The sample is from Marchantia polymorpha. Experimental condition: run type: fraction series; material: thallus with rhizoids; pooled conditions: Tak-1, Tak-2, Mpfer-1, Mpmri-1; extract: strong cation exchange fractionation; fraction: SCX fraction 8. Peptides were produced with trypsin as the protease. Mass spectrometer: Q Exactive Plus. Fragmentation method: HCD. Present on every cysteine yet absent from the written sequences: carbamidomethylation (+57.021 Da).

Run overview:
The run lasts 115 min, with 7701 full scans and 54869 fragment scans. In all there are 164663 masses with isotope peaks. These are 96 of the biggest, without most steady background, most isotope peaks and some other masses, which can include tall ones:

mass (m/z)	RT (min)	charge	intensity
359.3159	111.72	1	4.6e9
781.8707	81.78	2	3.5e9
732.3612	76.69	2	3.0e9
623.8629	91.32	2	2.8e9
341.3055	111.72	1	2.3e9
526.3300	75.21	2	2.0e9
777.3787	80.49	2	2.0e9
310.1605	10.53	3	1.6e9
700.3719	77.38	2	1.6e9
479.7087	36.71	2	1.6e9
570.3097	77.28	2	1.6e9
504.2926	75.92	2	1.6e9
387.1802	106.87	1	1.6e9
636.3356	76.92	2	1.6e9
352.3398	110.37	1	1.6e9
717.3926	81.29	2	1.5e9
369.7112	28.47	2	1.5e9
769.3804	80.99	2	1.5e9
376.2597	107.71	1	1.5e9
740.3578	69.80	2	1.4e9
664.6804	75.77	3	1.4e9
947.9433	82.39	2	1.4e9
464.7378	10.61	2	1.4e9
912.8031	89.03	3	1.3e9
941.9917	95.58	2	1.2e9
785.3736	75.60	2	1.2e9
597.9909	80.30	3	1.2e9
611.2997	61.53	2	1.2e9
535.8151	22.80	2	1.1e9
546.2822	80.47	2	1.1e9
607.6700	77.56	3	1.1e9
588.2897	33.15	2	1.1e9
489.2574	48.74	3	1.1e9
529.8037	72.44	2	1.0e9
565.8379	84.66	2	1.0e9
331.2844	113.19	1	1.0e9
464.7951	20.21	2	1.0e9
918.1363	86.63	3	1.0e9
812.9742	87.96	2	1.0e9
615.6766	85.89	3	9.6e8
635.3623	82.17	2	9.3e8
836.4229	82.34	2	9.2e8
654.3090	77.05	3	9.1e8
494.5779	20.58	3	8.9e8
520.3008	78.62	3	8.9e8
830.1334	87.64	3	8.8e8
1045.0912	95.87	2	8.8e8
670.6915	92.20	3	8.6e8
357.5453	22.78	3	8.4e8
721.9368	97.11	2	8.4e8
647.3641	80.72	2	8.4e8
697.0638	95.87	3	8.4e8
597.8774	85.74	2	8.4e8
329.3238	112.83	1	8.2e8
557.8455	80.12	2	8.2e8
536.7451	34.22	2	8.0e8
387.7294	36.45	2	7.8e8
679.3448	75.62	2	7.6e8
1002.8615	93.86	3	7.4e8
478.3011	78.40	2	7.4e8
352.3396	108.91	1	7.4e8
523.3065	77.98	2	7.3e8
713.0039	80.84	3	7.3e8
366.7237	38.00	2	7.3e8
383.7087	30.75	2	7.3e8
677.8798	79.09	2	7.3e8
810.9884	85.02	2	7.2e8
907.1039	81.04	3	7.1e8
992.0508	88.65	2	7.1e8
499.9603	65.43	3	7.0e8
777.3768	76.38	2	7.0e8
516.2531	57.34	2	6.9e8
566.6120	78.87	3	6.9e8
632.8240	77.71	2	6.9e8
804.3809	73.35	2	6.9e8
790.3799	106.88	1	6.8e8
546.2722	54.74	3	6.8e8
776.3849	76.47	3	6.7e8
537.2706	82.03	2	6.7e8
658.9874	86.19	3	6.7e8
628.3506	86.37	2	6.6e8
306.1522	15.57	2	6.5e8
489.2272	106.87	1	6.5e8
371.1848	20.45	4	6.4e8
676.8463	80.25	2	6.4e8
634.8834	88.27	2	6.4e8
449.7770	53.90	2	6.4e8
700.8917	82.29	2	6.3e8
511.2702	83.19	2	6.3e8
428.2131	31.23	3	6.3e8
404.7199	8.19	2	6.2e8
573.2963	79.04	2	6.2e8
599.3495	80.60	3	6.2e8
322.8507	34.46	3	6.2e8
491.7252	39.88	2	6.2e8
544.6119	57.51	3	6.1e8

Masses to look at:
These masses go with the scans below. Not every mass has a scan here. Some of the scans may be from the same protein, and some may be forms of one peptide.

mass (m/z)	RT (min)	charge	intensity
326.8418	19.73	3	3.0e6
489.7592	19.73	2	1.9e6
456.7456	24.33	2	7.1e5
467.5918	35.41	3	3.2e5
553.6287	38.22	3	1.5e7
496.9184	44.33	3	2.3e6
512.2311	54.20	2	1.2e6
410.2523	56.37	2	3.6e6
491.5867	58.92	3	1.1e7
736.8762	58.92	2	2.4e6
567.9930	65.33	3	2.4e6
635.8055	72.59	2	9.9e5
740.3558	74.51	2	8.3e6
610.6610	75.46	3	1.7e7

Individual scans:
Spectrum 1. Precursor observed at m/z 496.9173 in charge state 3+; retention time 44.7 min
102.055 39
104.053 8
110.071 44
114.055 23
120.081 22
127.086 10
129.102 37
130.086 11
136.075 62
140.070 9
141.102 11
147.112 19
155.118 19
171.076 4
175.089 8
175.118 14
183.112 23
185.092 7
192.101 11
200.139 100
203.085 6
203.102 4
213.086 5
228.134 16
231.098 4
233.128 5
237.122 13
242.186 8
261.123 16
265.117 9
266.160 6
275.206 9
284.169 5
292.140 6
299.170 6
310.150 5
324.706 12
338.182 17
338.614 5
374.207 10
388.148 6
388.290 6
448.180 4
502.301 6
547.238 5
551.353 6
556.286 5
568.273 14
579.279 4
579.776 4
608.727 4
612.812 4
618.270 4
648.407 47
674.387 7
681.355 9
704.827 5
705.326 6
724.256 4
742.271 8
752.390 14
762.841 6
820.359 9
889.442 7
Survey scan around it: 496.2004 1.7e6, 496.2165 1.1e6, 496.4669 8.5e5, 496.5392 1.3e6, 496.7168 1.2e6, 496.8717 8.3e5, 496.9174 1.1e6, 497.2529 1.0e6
Top candidate: YTNSM[+15.9949]EVPYLKK
Confidence: almost certain, 99%
Protein: Large ribosomal subunit protein uL5c (AXG93_3256s1100, A0A176VLP2)
Fragment assignments:
102.055 39 immonium E
104.053 8 immonium M
110.071 44 ?
114.055 23 ?
120.081 22 ?
127.086 10 ?
129.102 37 y1-H2O
130.086 11 y1-NH3
136.075 62 immonium Y
140.070 9 ?
141.102 11 ?
147.112 19 y1
155.118 19 ?
171.076 4 ?
175.089 8 ?
175.118 14 ?
183.112 23 ?
185.092 7 ?
192.101 11 ?
200.139 100 ?
203.085 6 ?
203.102 4 ?
213.086 5 ?
228.134 16 ?
231.098 4 ?
233.128 5 ?
237.122 13 a2
242.186 8 ?
261.123 16 ?
265.117 9 b2
266.160 6 ?
275.206 9 y2
284.169 5 ?
292.140 6 ?
299.170 6 ?
310.150 5 ?
324.706 12 y5^2
338.182 17 ?
338.614 5 ?
374.207 10 int(PYL)
388.148 6 ?
388.290 6 y3
448.180 4 b4-H2O
502.301 6 int(PYLK)
547.238 5 ?
551.353 6 y4
556.286 5 ?
568.273 14 ?
579.279 4 ?
579.776 4 ?
608.727 4 ?
612.812 4 y10^2
618.270 4 ?
648.407 47 y5
674.387 7 ?
681.355 9 ?
704.827 5 ?
705.326 6 ?
724.256 4 b6-H2O
742.271 8 b6
752.390 14 ?
762.841 6 ?
820.359 9 ?
889.442 7 ?

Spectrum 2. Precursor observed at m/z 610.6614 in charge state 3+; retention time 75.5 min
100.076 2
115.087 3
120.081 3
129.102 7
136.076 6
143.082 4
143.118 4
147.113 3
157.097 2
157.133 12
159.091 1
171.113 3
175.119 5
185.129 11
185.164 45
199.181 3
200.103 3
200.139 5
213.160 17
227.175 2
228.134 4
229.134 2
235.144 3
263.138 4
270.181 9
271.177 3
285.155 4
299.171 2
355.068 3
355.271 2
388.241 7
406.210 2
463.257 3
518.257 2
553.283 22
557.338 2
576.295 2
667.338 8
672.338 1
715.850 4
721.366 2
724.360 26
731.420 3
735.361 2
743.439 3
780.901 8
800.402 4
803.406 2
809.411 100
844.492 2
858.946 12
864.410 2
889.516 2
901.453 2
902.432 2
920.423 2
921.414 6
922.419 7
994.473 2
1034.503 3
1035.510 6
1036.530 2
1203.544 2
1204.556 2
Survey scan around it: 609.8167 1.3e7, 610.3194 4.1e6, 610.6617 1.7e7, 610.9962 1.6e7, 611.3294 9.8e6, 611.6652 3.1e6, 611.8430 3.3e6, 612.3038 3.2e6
Top candidate: LVGLNIDSVTVSEDGRR
Confidence: almost certain, 99%
Protein: Uncharacterized protein (AXG93_815s1060, A0A176W1T2)
Fragment assignments:
100.076 2 ?
115.087 3 ?
120.081 3 ?
129.102 7 int(VG-CO)
136.076 6 ?
143.082 4 ?
143.118 4 int(GL-CO)
147.113 3 ?
157.097 2 int(VG)
157.133 12 ?
159.091 1 ?
171.113 3 int(GL)
175.119 5 y1
185.129 11 ?
185.164 45 a2
199.181 3 ?
200.103 3 ?
200.139 5 int(LN-CO)
213.160 17 b2
227.175 2 ?
228.134 4 int(LN)
229.134 2 ?
235.144 3 ?
263.138 4 ?
270.181 9 b3
271.177 3 ?
285.155 4 int(GLN)
299.171 2 ?
355.068 3 ?
355.271 2 ?
388.241 7 y3
406.210 2 ?
463.257 3 ?
518.257 2 ?
553.283 22 y10^2
557.338 2 ?
576.295 2 ?
667.338 8 y12^2
672.338 1 ?
715.850 4 y13-NH3^2
721.366 2 ?
724.360 26 y13^2
731.420 3 ?
735.361 2 ?
743.439 3 ?
780.901 8 y14^2
800.402 4 y7-H2O
803.406 2 ?
809.411 100 y15^2
844.492 2 ?
858.946 12 y16^2
864.410 2 ?
889.516 2 ?
901.453 2 y8-H2O
902.432 2 y8-NH3
920.423 2 ?
921.414 6 ?
922.419 7 ?
994.473 2 ?
1034.503 3 ?
1035.510 6 ?
1036.530 2 ?
1203.544 2 ?
1204.556 2 ?

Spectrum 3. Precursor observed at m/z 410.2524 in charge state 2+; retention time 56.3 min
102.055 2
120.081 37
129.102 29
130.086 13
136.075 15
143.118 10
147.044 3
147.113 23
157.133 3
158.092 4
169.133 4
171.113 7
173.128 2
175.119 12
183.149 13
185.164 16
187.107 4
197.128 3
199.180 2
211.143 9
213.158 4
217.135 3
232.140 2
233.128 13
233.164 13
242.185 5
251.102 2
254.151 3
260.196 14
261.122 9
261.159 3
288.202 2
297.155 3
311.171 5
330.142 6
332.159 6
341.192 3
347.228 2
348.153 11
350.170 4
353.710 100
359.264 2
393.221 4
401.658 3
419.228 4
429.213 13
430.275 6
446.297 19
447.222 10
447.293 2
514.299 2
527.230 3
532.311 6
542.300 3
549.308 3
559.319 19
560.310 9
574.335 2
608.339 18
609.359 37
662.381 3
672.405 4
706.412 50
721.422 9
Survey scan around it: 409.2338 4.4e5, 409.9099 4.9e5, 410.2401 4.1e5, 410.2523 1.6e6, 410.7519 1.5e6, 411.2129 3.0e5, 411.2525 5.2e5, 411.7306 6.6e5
Top candidate: LPYSVLK
Confidence: almost certain, 99%
Protein: 5-amino-6-(5-phosphoribosylamino)uracil reductase (AXG93_1774s1330, A0A176W314)
Fragment assignments:
102.055 2 ?
120.081 37 ?
129.102 29 y1-H2O
130.086 13 y1-NH3
136.075 15 immonium Y
143.118 10 ?
147.044 3 ?
147.113 23 y1
157.133 3 ?
158.092 4 ?
169.133 4 ?
171.113 7 ?
173.128 2 ?
175.119 12 ?
183.149 13 a2
185.164 16 int(VL-CO)
187.107 4 int(SV)
197.128 3 ?
199.180 2 ?
211.143 9 b2
213.158 4 int(VL)
217.135 3 ?
232.140 2 ?
233.128 13 int(PY-CO)
233.164 13 ?
242.185 5 y2-H2O
251.102 2 int(YS)
254.151 3 ?
260.196 14 y2
261.122 9 int(PY)
261.159 3 ?
288.202 2 ?
297.155 3 ?
311.171 5 ?
330.142 6 int(PYS-H2O)
332.159 6 int(YSV-H2O)
341.192 3 ?
347.228 2 ?
348.153 11 int(PYS)
350.170 4 int(YSV)
353.710 100 y6^2
359.264 2 y3
393.221 4 ?
401.658 3 ?
419.228 4 ?
429.213 13 ?
430.275 6 ?
446.297 19 y4
447.222 10 int(PYSV)
447.293 2 ?
514.299 2 ?
527.230 3 ?
532.311 6 a5
542.300 3 b5-H2O
549.308 3 ?
559.319 19 ?
560.310 9 b5
574.335 2 ?
608.339 18 ?
609.359 37 y5
662.381 3 ?
672.405 4 ?
706.412 50 y6
721.422 9 ?

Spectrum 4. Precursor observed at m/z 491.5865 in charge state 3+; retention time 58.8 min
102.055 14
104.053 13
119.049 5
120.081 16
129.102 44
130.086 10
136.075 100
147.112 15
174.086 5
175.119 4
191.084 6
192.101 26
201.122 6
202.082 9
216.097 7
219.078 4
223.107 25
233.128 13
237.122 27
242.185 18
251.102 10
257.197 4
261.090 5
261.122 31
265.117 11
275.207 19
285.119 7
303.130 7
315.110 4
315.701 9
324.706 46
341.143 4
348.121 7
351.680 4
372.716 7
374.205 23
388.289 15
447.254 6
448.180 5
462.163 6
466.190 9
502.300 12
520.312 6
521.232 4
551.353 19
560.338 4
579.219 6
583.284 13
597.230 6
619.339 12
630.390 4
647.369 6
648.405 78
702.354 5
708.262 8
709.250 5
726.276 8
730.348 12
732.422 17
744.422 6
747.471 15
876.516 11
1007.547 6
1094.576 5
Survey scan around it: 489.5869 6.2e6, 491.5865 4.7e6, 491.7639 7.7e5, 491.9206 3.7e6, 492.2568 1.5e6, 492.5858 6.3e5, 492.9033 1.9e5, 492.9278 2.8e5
Against scan 1, this peptide measures about 15.99 Da lighter. Recurring here: that scan's b2, y1, y2, y3, y4, y5 and y5^2. Shifted by that mass: that scan's b6 to 726.276.
Top candidate: YTNSMEVPYLKK
Confidence: almost certain, 99%
Protein: Large ribosomal subunit protein uL5c (AXG93_3256s1100, A0A176VLP2)
Fragment assignments:
102.055 14 immonium E
104.053 13 immonium M
119.049 5 ?
120.081 16 ?
129.102 44 y1-H2O
130.086 10 y1-NH3
136.075 100 immonium Y
147.112 15 y1
174.086 5 int(NS-CO)
175.119 4 ?
191.084 6 int(SM-CO)
192.101 26 ?
201.122 6 ?
202.082 9 int(NS)
216.097 7 int(TN)
219.078 4 int(SM)
223.107 25 ?
233.128 13 int(PY-CO)
237.122 27 a2
242.185 18 int(LK)
251.102 10 ?
257.197 4 y2-H2O
261.090 5 int(ME)
261.122 31 int(PY)
265.117 11 b2
275.207 19 y2
285.119 7 int(TNS-H2O)
303.130 7 int(TNS)
315.110 4 ?
315.701 9 ?
324.706 46 y5^2
341.143 4 ?
348.121 7 int(SME)
351.680 4 ?
372.716 7 ?
374.205 23 int(PYL)
388.289 15 y3
447.254 6 ?
448.180 5 b4-H2O
462.163 6 int(NSME)
466.190 9 b4
502.300 12 int(PYLK)
520.312 6 ?
521.232 4 ?
551.353 19 y4
560.338 4 ?
579.219 6 b5-H2O
583.284 13 ?
597.230 6 b5
619.339 12 ?
630.390 4 ?
647.369 6 ?
648.405 78 y5
702.354 5 ?
708.262 8 b6-H2O
709.250 5 b6-NH3
726.276 8 b6
730.348 12 ?
732.422 17 ?
744.422 6 ?
747.471 15 y6
876.516 11 y7
1007.547 6 y8
1094.576 5 y9
Looks chimeric with: AERPEFPSLTAAGK, charge 3, m/z 491.93; its peaks: y5 447.254, y6 560.338, b5 583.284, y7 647.369, b6 730.348, y8 744.422

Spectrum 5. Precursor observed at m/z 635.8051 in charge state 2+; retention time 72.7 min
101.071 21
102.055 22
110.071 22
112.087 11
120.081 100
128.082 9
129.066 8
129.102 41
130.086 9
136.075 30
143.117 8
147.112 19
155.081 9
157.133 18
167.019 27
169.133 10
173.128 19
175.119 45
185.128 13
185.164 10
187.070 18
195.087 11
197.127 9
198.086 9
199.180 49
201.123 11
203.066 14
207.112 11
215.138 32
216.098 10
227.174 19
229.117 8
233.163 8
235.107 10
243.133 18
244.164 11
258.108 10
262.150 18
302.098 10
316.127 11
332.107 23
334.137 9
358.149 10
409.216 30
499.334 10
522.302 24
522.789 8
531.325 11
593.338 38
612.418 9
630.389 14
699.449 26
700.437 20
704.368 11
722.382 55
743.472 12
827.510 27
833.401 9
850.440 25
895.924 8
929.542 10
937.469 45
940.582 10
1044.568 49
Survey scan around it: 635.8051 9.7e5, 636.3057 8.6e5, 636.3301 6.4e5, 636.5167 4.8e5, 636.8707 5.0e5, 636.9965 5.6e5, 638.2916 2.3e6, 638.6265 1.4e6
Top candidate: EGFSQEALFSR
Confidence: almost certain, 99%
Protein: Uncharacterized protein (AXG93_815s1060, A0A176W1T2)
Fragment assignments:
101.071 21 immonium Q
102.055 22 a1
110.071 22 ?
112.087 11 immonium R-NH3
120.081 100 immonium F
128.082 9 ?
129.066 8 ?
129.102 41 ?
130.086 9 ?
136.075 30 ?
143.117 8 ?
147.112 19 ?
155.081 9 ?
157.133 18 ?
167.019 27 ?
169.133 10 ?
173.128 19 ?
175.119 45 y1
185.128 13 ?
185.164 10 ?
187.070 18 b2
195.087 11 ?
197.127 9 ?
198.086 9 ?
199.180 49 ?
201.123 11 ?
203.066 14 ?
207.112 11 ?
215.138 32 ?
216.098 10 ?
227.174 19 ?
229.117 8 ?
233.163 8 ?
235.107 10 ?
243.133 18 ?
244.164 11 ?
258.108 10 ?
262.150 18 y2
302.098 10 ?
316.127 11 b3-H2O
332.107 23 ?
334.137 9 b3
358.149 10 ?
409.216 30 y3
499.334 10 ?
522.302 24 y4
522.789 8 ?
531.325 11 ?
593.338 38 y5
612.418 9 ?
630.389 14 ?
699.449 26 ?
700.437 20 ?
704.368 11 y6-H2O
722.382 55 y6
743.472 12 ?
827.510 27 ?
833.401 9 ?
850.440 25 y7
895.924 8 ?
929.542 10 ?
937.469 45 y8
940.582 10 ?
1044.568 49 ?
Looks chimeric with: LLDDALVDIKR, charge 2, m/z 635.87; its peaks: b2 227.174, y4 531.325, y5 630.389, y6 743.472, y8 929.542, y9 1044.568

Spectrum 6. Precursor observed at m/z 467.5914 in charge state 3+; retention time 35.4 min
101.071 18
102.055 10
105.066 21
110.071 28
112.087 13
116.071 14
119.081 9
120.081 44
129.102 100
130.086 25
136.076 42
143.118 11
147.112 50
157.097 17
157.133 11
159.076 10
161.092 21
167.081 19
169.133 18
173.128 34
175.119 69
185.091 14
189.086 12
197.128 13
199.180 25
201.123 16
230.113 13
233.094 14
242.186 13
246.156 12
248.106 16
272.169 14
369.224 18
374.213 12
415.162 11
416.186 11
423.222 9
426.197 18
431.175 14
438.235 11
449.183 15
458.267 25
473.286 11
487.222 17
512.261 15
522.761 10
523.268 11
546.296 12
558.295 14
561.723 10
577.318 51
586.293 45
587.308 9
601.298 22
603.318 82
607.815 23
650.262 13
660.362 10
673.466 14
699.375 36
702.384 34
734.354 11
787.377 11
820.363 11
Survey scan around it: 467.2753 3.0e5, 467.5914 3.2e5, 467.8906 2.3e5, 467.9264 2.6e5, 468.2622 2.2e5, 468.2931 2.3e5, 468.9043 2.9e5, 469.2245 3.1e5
Top candidate: GRSDAVIVGGNTVR
Confidence: almost certain, 98%
Protein: 5-amino-6-(5-phosphoribosylamino)uracil reductase (AXG93_1774s1330, A0A176W314)
Fragment assignments:
101.071 18 ?
102.055 10 ?
105.066 21 ?
110.071 28 ?
112.087 13 immonium R-NH3
116.071 14 ?
119.081 9 ?
120.081 44 ?
129.102 100 ?
130.086 25 ?
136.076 42 ?
143.118 11 ?
147.112 50 ?
157.097 17 ?
157.133 11 ?
159.076 10 ?
161.092 21 ?
167.081 19 ?
169.133 18 ?
173.128 34 ?
175.119 69 y1
185.091 14 ?
189.086 12 ?
197.128 13 ?
199.180 25 ?
201.123 16 ?
230.113 13 ?
233.094 14 ?
242.186 13 ?
246.156 12 ?
248.106 16 ?
272.169 14 ?
369.224 18 ?
374.213 12 ?
415.162 11 ?
416.186 11 b4
423.222 9 ?
426.197 18 ?
431.175 14 ?
438.235 11 ?
449.183 15 ?
458.267 25 ?
473.286 11 ?
487.222 17 b5
512.261 15 ?
522.761 10 ?
523.268 11 ?
546.296 12 y5
558.295 14 a6
561.723 10 ?
577.318 51 ?
586.293 45 b6
587.308 9 ?
601.298 22 ?
603.318 82 y6
607.815 23 ?
650.262 13 ?
660.362 10 ?
673.466 14 ?
699.375 36 b7
702.384 34 y7
734.354 11 ?
787.377 11 ?
820.363 11 ?

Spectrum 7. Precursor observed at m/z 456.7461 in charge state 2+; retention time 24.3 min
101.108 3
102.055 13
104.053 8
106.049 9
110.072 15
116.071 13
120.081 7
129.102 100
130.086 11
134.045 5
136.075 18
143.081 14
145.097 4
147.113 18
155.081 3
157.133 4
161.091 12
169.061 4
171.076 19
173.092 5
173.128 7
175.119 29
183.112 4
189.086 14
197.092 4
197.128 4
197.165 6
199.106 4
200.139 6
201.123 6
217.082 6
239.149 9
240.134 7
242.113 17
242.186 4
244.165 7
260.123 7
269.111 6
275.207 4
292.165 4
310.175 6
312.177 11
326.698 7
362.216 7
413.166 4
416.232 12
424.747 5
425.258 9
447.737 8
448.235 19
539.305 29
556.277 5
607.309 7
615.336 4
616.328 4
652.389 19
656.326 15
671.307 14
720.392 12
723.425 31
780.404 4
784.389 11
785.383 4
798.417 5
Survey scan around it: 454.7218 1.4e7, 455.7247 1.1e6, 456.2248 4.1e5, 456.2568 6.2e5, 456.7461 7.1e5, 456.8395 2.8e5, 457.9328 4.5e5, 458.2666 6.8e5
Top candidate: KLDVM[+15.9949]YK
Confidence: almost certain, 99%
Protein: 5-amino-6-(5-phosphoribosylamino)uracil reductase (AXG93_1774s1330, A0A176W314)
Fragment assignments:
101.108 3 a1
102.055 13 ?
104.053 8 immonium M
106.049 9 ?
110.072 15 ?
116.071 13 ?
120.081 7 ?
129.102 100 y1-H2O
130.086 11 y1-NH3
134.045 5 ?
136.075 18 immonium Y
143.081 14 ?
145.097 4 ?
147.113 18 y1
155.081 3 ?
157.133 4 ?
161.091 12 ?
169.061 4 ?
171.076 19 ?
173.092 5 ?
173.128 7 ?
175.119 29 ?
183.112 4 ?
189.086 14 ?
197.092 4 ?
197.128 4 ?
197.165 6 ?
199.106 4 ?
200.139 6 ?
201.123 6 ?
217.082 6 ?
239.149 9 ?
240.134 7 ?
242.113 17 ?
242.186 4 b2
244.165 7 ?
260.123 7 ?
269.111 6 ?
275.207 4 ?
292.165 4 y2-H2O
310.175 6 y2
312.177 11 ?
326.698 7 ?
362.216 7 ?
413.166 4 ?
416.232 12 ?
424.747 5 p-CH4SO^2
425.258 9 ?
447.737 8 p-H2O^2
448.235 19 p-NH3^2
539.305 29 ?
556.277 5 y4
607.309 7 y5-CH4SO
615.336 4 ?
616.328 4 ?
652.389 19 ?
656.326 15 ?
671.307 14 y5
720.392 12 y6-CH4SO
723.425 31 ?
780.404 4 ?
784.389 11 y6
785.383 4 ?
798.417 5 ?

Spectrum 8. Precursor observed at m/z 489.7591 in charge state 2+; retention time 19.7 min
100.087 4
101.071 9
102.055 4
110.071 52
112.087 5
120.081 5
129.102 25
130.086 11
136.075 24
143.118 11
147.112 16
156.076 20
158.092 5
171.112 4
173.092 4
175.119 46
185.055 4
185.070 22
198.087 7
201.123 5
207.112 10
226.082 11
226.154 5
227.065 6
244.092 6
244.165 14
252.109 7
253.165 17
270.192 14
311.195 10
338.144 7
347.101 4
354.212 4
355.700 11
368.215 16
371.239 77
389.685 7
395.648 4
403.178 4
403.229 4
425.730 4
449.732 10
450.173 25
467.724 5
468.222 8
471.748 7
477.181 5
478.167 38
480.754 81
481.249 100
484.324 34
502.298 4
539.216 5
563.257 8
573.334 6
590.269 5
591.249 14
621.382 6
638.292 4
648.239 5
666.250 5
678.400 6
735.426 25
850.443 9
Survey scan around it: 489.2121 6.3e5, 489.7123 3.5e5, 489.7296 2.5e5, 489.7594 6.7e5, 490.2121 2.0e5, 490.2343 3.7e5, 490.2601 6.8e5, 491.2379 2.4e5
Top candidate: QDGGHLPVR
Confidence: almost certain, 99%
Protein: 5-amino-6-(5-phosphoribosylamino)uracil reductase (AXG93_1774s1330, A0A176W314)
Fragment assignments:
100.087 4 ?
101.071 9 a1
102.055 4 ?
110.071 52 immonium H
112.087 5 immonium R-NH3
120.081 5 ?
129.102 25 ?
130.086 11 ?
136.075 24 ?
143.118 11 ?
147.112 16 ?
156.076 20 ?
158.092 5 y1-NH3
171.112 4 ?
173.092 4 ?
175.119 46 y1
185.055 4 ?
185.070 22 ?
198.087 7 ?
201.123 5 ?
207.112 10 ?
226.082 11 b2-H2O
226.154 5 ?
227.065 6 b2-NH3
244.092 6 b2
244.165 14 ?
252.109 7 int(GGH)
253.165 17 ?
270.192 14 ?
311.195 10 y5^2
338.144 7 ?
347.101 4 ?
354.212 4 y3-NH3
355.700 11 ?
368.215 16 y7^2
371.239 77 y3
389.685 7 ?
395.648 4 ?
403.178 4 ?
403.229 4 ?
425.730 4 y8^2
449.732 10 ?
450.173 25 ?
467.724 5 ?
468.222 8 ?
471.748 7 ?
477.181 5 b5-H2O
478.167 38 b5-NH3
480.754 81 p-H2O^2
481.249 100 p-NH3^2
484.324 34 y4
502.298 4 ?
539.216 5 ?
563.257 8 ?
573.334 6 ?
590.269 5 b6-H2O
591.249 14 b6-NH3
621.382 6 y5
638.292 4 ?
648.239 5 ?
666.250 5 ?
678.400 6 y6
735.426 25 y7
850.443 9 y8

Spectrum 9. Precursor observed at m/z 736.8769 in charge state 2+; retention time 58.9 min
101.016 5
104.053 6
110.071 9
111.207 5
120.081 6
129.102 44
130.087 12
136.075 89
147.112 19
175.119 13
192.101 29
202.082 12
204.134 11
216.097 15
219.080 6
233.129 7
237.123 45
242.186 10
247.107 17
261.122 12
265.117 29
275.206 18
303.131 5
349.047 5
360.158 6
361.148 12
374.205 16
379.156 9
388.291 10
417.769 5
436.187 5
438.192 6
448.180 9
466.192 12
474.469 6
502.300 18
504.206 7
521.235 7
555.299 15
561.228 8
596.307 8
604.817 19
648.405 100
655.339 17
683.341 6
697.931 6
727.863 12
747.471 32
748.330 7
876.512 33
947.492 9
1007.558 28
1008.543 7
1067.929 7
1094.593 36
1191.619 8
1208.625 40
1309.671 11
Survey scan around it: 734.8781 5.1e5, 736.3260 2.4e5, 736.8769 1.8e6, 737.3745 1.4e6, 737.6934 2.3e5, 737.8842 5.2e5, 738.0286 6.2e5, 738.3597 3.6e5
The same neutral mass as scan 4, at another charge and at about the same time. Shared peaks include scan 4's y1, y2, y3, y5, y6, y7, y8 and y9.
Top candidate: YTNSMEVPYLKK
Confidence: almost certain, 99%
Protein: Large ribosomal subunit protein uL5c (AXG93_3256s1100, A0A176VLP2)
Fragment assignments:
101.016 5 ?
104.053 6 immonium M
110.071 9 ?
111.207 5 ?
120.081 6 ?
129.102 44 y1-H2O
130.087 12 y1-NH3
136.075 89 immonium Y
147.112 19 y1
175.119 13 ?
192.101 29 ?
202.082 12 int(NS)
204.134 11 ?
216.097 15 int(TN)
219.080 6 int(SM)
233.129 7 int(PY-CO)
237.123 45 a2
242.186 10 int(LK)
247.107 17 b2-H2O
261.122 12 int(PY)
265.117 29 b2
275.206 18 y2
303.131 5 ?
349.047 5 ?
360.158 6 int(MEV)
361.148 12 b3-H2O
374.205 16 int(PYL)
379.156 9 b3
388.291 10 y3
417.769 5 ?
436.187 5 ?
438.192 6 ?
448.180 9 b4-H2O
466.192 12 b4
474.469 6 ?
502.300 18 int(PYLK)
504.206 7 ?
521.235 7 ?
555.299 15 ?
561.228 8 ?
596.307 8 y10-NH3^2
604.817 19 y10^2
648.405 100 y5
655.339 17 y11^2
683.341 6 ?
697.931 6 ?
727.863 12 p-H2O^2
747.471 32 y6
748.330 7 ?
876.512 33 y7
947.492 9 ?
1007.558 28 y8
1008.543 7 ?
1067.929 7 ?
1094.593 36 y9
1191.619 8 y10-NH3
1208.625 40 y10
1309.671 11 y11

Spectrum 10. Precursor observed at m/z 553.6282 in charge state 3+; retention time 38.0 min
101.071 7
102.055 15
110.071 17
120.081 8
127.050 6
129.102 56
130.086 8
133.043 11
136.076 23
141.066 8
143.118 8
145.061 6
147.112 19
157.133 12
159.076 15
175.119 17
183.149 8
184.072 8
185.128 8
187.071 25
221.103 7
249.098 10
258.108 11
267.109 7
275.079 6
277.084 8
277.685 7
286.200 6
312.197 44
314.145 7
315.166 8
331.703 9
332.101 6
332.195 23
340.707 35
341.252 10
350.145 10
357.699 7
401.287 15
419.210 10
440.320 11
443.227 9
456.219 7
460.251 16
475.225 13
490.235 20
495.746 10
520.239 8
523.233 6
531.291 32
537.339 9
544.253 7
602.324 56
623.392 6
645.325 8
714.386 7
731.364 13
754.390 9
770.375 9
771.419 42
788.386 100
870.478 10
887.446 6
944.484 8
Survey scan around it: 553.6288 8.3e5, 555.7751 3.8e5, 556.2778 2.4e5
Top candidate: KIVVNCGVGEAAQNAK selected as M+1
Confidence: almost certain, 99%
Protein: Large ribosomal subunit protein uL5c (AXG93_3256s1100, A0A176VLP2)
Fragment assignments:
101.071 7 immonium Q
102.055 15 immonium E
110.071 17 ?
120.081 8 ?
127.050 6 ?
129.102 56 y1-H2O
130.086 8 y1-NH3
133.043 11 immonium C(cam)
136.076 23 ?
141.066 8 ?
143.118 8 ?
145.061 6 ?
147.112 19 y1
157.133 12 ?
159.076 15 int(GE-CO)
175.119 17 ?
183.149 8 ?
184.072 8 ?
185.128 8 ?
187.071 25 int(GE)
221.103 7 ?
249.098 10 ?
258.108 11 int(GEA)
267.109 7 ?
275.079 6 int(NC)
277.084 8 ?
277.685 7 b5^2
286.200 6 ?
312.197 44 ?
314.145 7 int(AQN)
315.166 8 y3-NH3
331.703 9 ?
332.101 6 int(NCG)
332.195 23 y3
340.707 35 ?
341.252 10 b3
350.145 10 ?
357.699 7 b6^2
401.287 15 ?
419.210 10 ?
440.320 11 b4
443.227 9 y4-NH3
456.219 7 ?
460.251 16 y4
475.225 13 ?
490.235 20 ?
495.746 10 ?
520.239 8 ?
523.233 6 ?
531.291 32 y5
537.339 9 b5-NH3
544.253 7 y11-NH3^2
602.324 56 y6
623.392 6 ?
645.325 8 ?
714.386 7 b6
731.364 13 y7
754.390 9 b7-NH3
770.375 9 y8-H2O
771.419 42 b7
788.386 100 y8
870.478 10 b8
887.446 6 y9
944.484 8 y10

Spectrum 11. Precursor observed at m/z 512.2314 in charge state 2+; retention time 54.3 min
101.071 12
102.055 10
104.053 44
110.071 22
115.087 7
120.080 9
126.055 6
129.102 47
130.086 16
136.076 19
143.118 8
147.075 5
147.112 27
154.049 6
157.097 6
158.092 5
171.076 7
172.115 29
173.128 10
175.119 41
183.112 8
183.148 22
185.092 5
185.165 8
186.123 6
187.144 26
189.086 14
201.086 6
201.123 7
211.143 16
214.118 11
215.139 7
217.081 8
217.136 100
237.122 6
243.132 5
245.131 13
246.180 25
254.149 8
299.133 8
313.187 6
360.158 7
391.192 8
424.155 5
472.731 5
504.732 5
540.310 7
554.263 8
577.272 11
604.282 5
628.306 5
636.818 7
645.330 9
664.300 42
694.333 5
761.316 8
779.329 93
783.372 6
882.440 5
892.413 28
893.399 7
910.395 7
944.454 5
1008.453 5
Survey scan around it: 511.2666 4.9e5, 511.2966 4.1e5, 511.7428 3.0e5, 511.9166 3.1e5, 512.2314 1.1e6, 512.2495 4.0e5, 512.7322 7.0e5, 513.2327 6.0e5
Top candidate: MLDSWTDR
Confidence: almost certain, 99%
Protein: Uncharacterized protein (AXG93_815s1060, A0A176W1T2)
Fragment assignments:
101.071 12 ?
102.055 10 ?
104.053 44 immonium M
110.071 22 ?
115.087 7 ?
120.080 9 ?
126.055 6 ?
129.102 47 ?
130.086 16 ?
136.076 19 ?
143.118 8 ?
147.075 5 ?
147.112 27 ?
154.049 6 ?
157.097 6 ?
158.092 5 y1-NH3
171.076 7 ?
172.115 29 ?
173.128 10 ?
175.119 41 y1
183.112 8 ?
183.148 22 ?
185.092 5 ?
185.165 8 ?
186.123 6 ?
187.144 26 ?
189.086 14 int(TD-CO)
201.086 6 ?
201.123 7 ?
211.143 16 ?
214.118 11 ?
215.139 7 ?
217.081 8 int(TD)
217.136 100 a2
237.122 6 ?
243.132 5 ?
245.131 13 b2
246.180 25 ?
254.149 8 ?
299.133 8 ?
313.187 6 ?
360.158 7 b3
391.192 8 y3
424.155 5 ?
472.731 5 ?
504.732 5 ?
540.310 7 ?
554.263 8 ?
577.272 11 y4
604.282 5 ?
628.306 5 ?
636.818 7 ?
645.330 9 ?
664.300 42 y5
694.333 5 ?
761.316 8 y6-H2O
779.329 93 y6
783.372 6 ?
882.440 5 ?
892.413 28 y7
893.399 7 ?
910.395 7 ?
944.454 5 ?
1008.453 5 ?

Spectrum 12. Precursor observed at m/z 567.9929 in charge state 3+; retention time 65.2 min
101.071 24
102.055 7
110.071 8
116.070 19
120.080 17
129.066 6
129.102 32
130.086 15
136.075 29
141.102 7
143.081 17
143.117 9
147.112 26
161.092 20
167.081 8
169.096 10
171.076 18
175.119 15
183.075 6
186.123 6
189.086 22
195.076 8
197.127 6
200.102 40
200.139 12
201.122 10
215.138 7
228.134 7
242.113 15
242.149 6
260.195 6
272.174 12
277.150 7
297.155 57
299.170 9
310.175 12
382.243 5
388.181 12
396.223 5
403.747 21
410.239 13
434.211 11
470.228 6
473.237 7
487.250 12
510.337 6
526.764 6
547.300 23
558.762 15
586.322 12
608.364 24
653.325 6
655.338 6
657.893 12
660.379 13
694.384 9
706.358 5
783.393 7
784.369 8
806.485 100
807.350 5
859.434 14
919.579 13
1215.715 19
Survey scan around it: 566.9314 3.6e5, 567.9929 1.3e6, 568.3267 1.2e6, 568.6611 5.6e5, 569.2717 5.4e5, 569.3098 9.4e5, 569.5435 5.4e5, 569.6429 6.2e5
Top candidate: STAQVPAQIPAQHILK
Confidence: almost certain, 99%
Protein: 5-amino-6-(5-phosphoribosylamino)uracil reductase (AXG93_1774s1330, A0A176W314)
Fragment assignments:
101.071 24 immonium Q
102.055 7 ?
110.071 8 immonium H
116.070 19 ?
120.080 17 ?
129.066 6 ?
129.102 32 y1-H2O
130.086 15 y1-NH3
136.075 29 ?
141.102 7 ?
143.081 17 ?
143.117 9 ?
147.112 26 y1
161.092 20 a2
167.081 8 ?
169.096 10 ?
171.076 18 b2-H2O
175.119 15 ?
183.075 6 ?
186.123 6 ?
189.086 22 b2
195.076 8 ?
197.127 6 ?
200.102 40 ?
200.139 12 ?
201.122 10 ?
215.138 7 ?
228.134 7 ?
242.113 15 b3-H2O
242.149 6 ?
260.195 6 y2
272.174 12 ?
277.150 7 ?
297.155 57 int(PAQ)
299.170 9 int(AQV)
310.175 12 ?
382.243 5 ?
388.181 12 b4
396.223 5 int(AQVP)
403.747 21 y7^2
410.239 13 int(PAQI)
434.211 11 int(PAQH)
470.228 6 b5-NH3
473.237 7 ?
487.250 12 b5
510.337 6 y4
526.764 6 ?
547.300 23 int(PAQHI)
558.762 15 ?
586.322 12 ?
608.364 24 y11^2
653.325 6 ?
655.338 6 b7
657.893 12 y12^2
660.379 13 int(PAQHIL)
694.384 9 ?
706.358 5 ?
783.393 7 b8
784.369 8 ?
806.485 100 y7
807.350 5 ?
859.434 14 ?
919.579 13 ?
1215.715 19 y11

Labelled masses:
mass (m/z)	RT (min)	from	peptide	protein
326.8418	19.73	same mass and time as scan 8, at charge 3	QDGGHLPVR	5-amino-6-(5-phosphoribosylamino)uracil reductase (A0A176W314)
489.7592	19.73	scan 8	QDGGHLPVR	5-amino-6-(5-phosphoribosylamino)uracil reductase (A0A176W314)
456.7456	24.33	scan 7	KLDVM[+15.9949]YK	5-amino-6-(5-phosphoribosylamino)uracil reductase (A0A176W314)
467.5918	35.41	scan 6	GRSDAVIVGGNTVR	5-amino-6-(5-phosphoribosylamino)uracil reductase (A0A176W314)
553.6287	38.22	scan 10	KIVVNCGVGEAAQNAK selected as M+1	Large ribosomal subunit protein uL5c (A0A176VLP2)
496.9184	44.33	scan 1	YTNSM[+15.9949]EVPYLKK	Large ribosomal subunit protein uL5c (A0A176VLP2)
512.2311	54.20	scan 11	MLDSWTDR	Uncharacterized protein (A0A176W1T2)
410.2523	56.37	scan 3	LPYSVLK	5-amino-6-(5-phosphoribosylamino)uracil reductase (A0A176W314)
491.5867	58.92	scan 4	YTNSMEVPYLKK	Large ribosomal subunit protein uL5c (A0A176VLP2)
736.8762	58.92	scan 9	YTNSMEVPYLKK	Large ribosomal subunit protein uL5c (A0A176VLP2)
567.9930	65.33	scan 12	STAQVPAQIPAQHILK	5-amino-6-(5-phosphoribosylamino)uracil reductase (A0A176W314)
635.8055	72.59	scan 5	EGFSQEALFSR	Uncharacterized protein (A0A176W1T2)
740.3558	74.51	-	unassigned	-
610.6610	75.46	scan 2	LVGLNIDSVTVSEDGRR	Uncharacterized protein (A0A176W1T2)

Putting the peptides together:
- Scans 1, 4, 9 and 10: 2 peptides of Large ribosomal subunit protein uL5c (AXG93_3256s1100, A0A176VLP2). These scans cover residues 106-132 of its 287 residues.
- Scans 2, 5 and 11: 3 peptides of Uncharacterized protein (AXG93_815s1060, A0A176W1T2). These scans cover residues 231-241, 830-837 and 852-868 of its 934 residues.
- Scans 3, 6, 7, 8 and 12: 5 peptides of 5-amino-6-(5-phosphoribosylamino)uracil reductase (AXG93_1774s1330, A0A176W314). These scans cover residues 14-29, 176-182, 215-228, 238-246 and 505-511 of its 589 residues.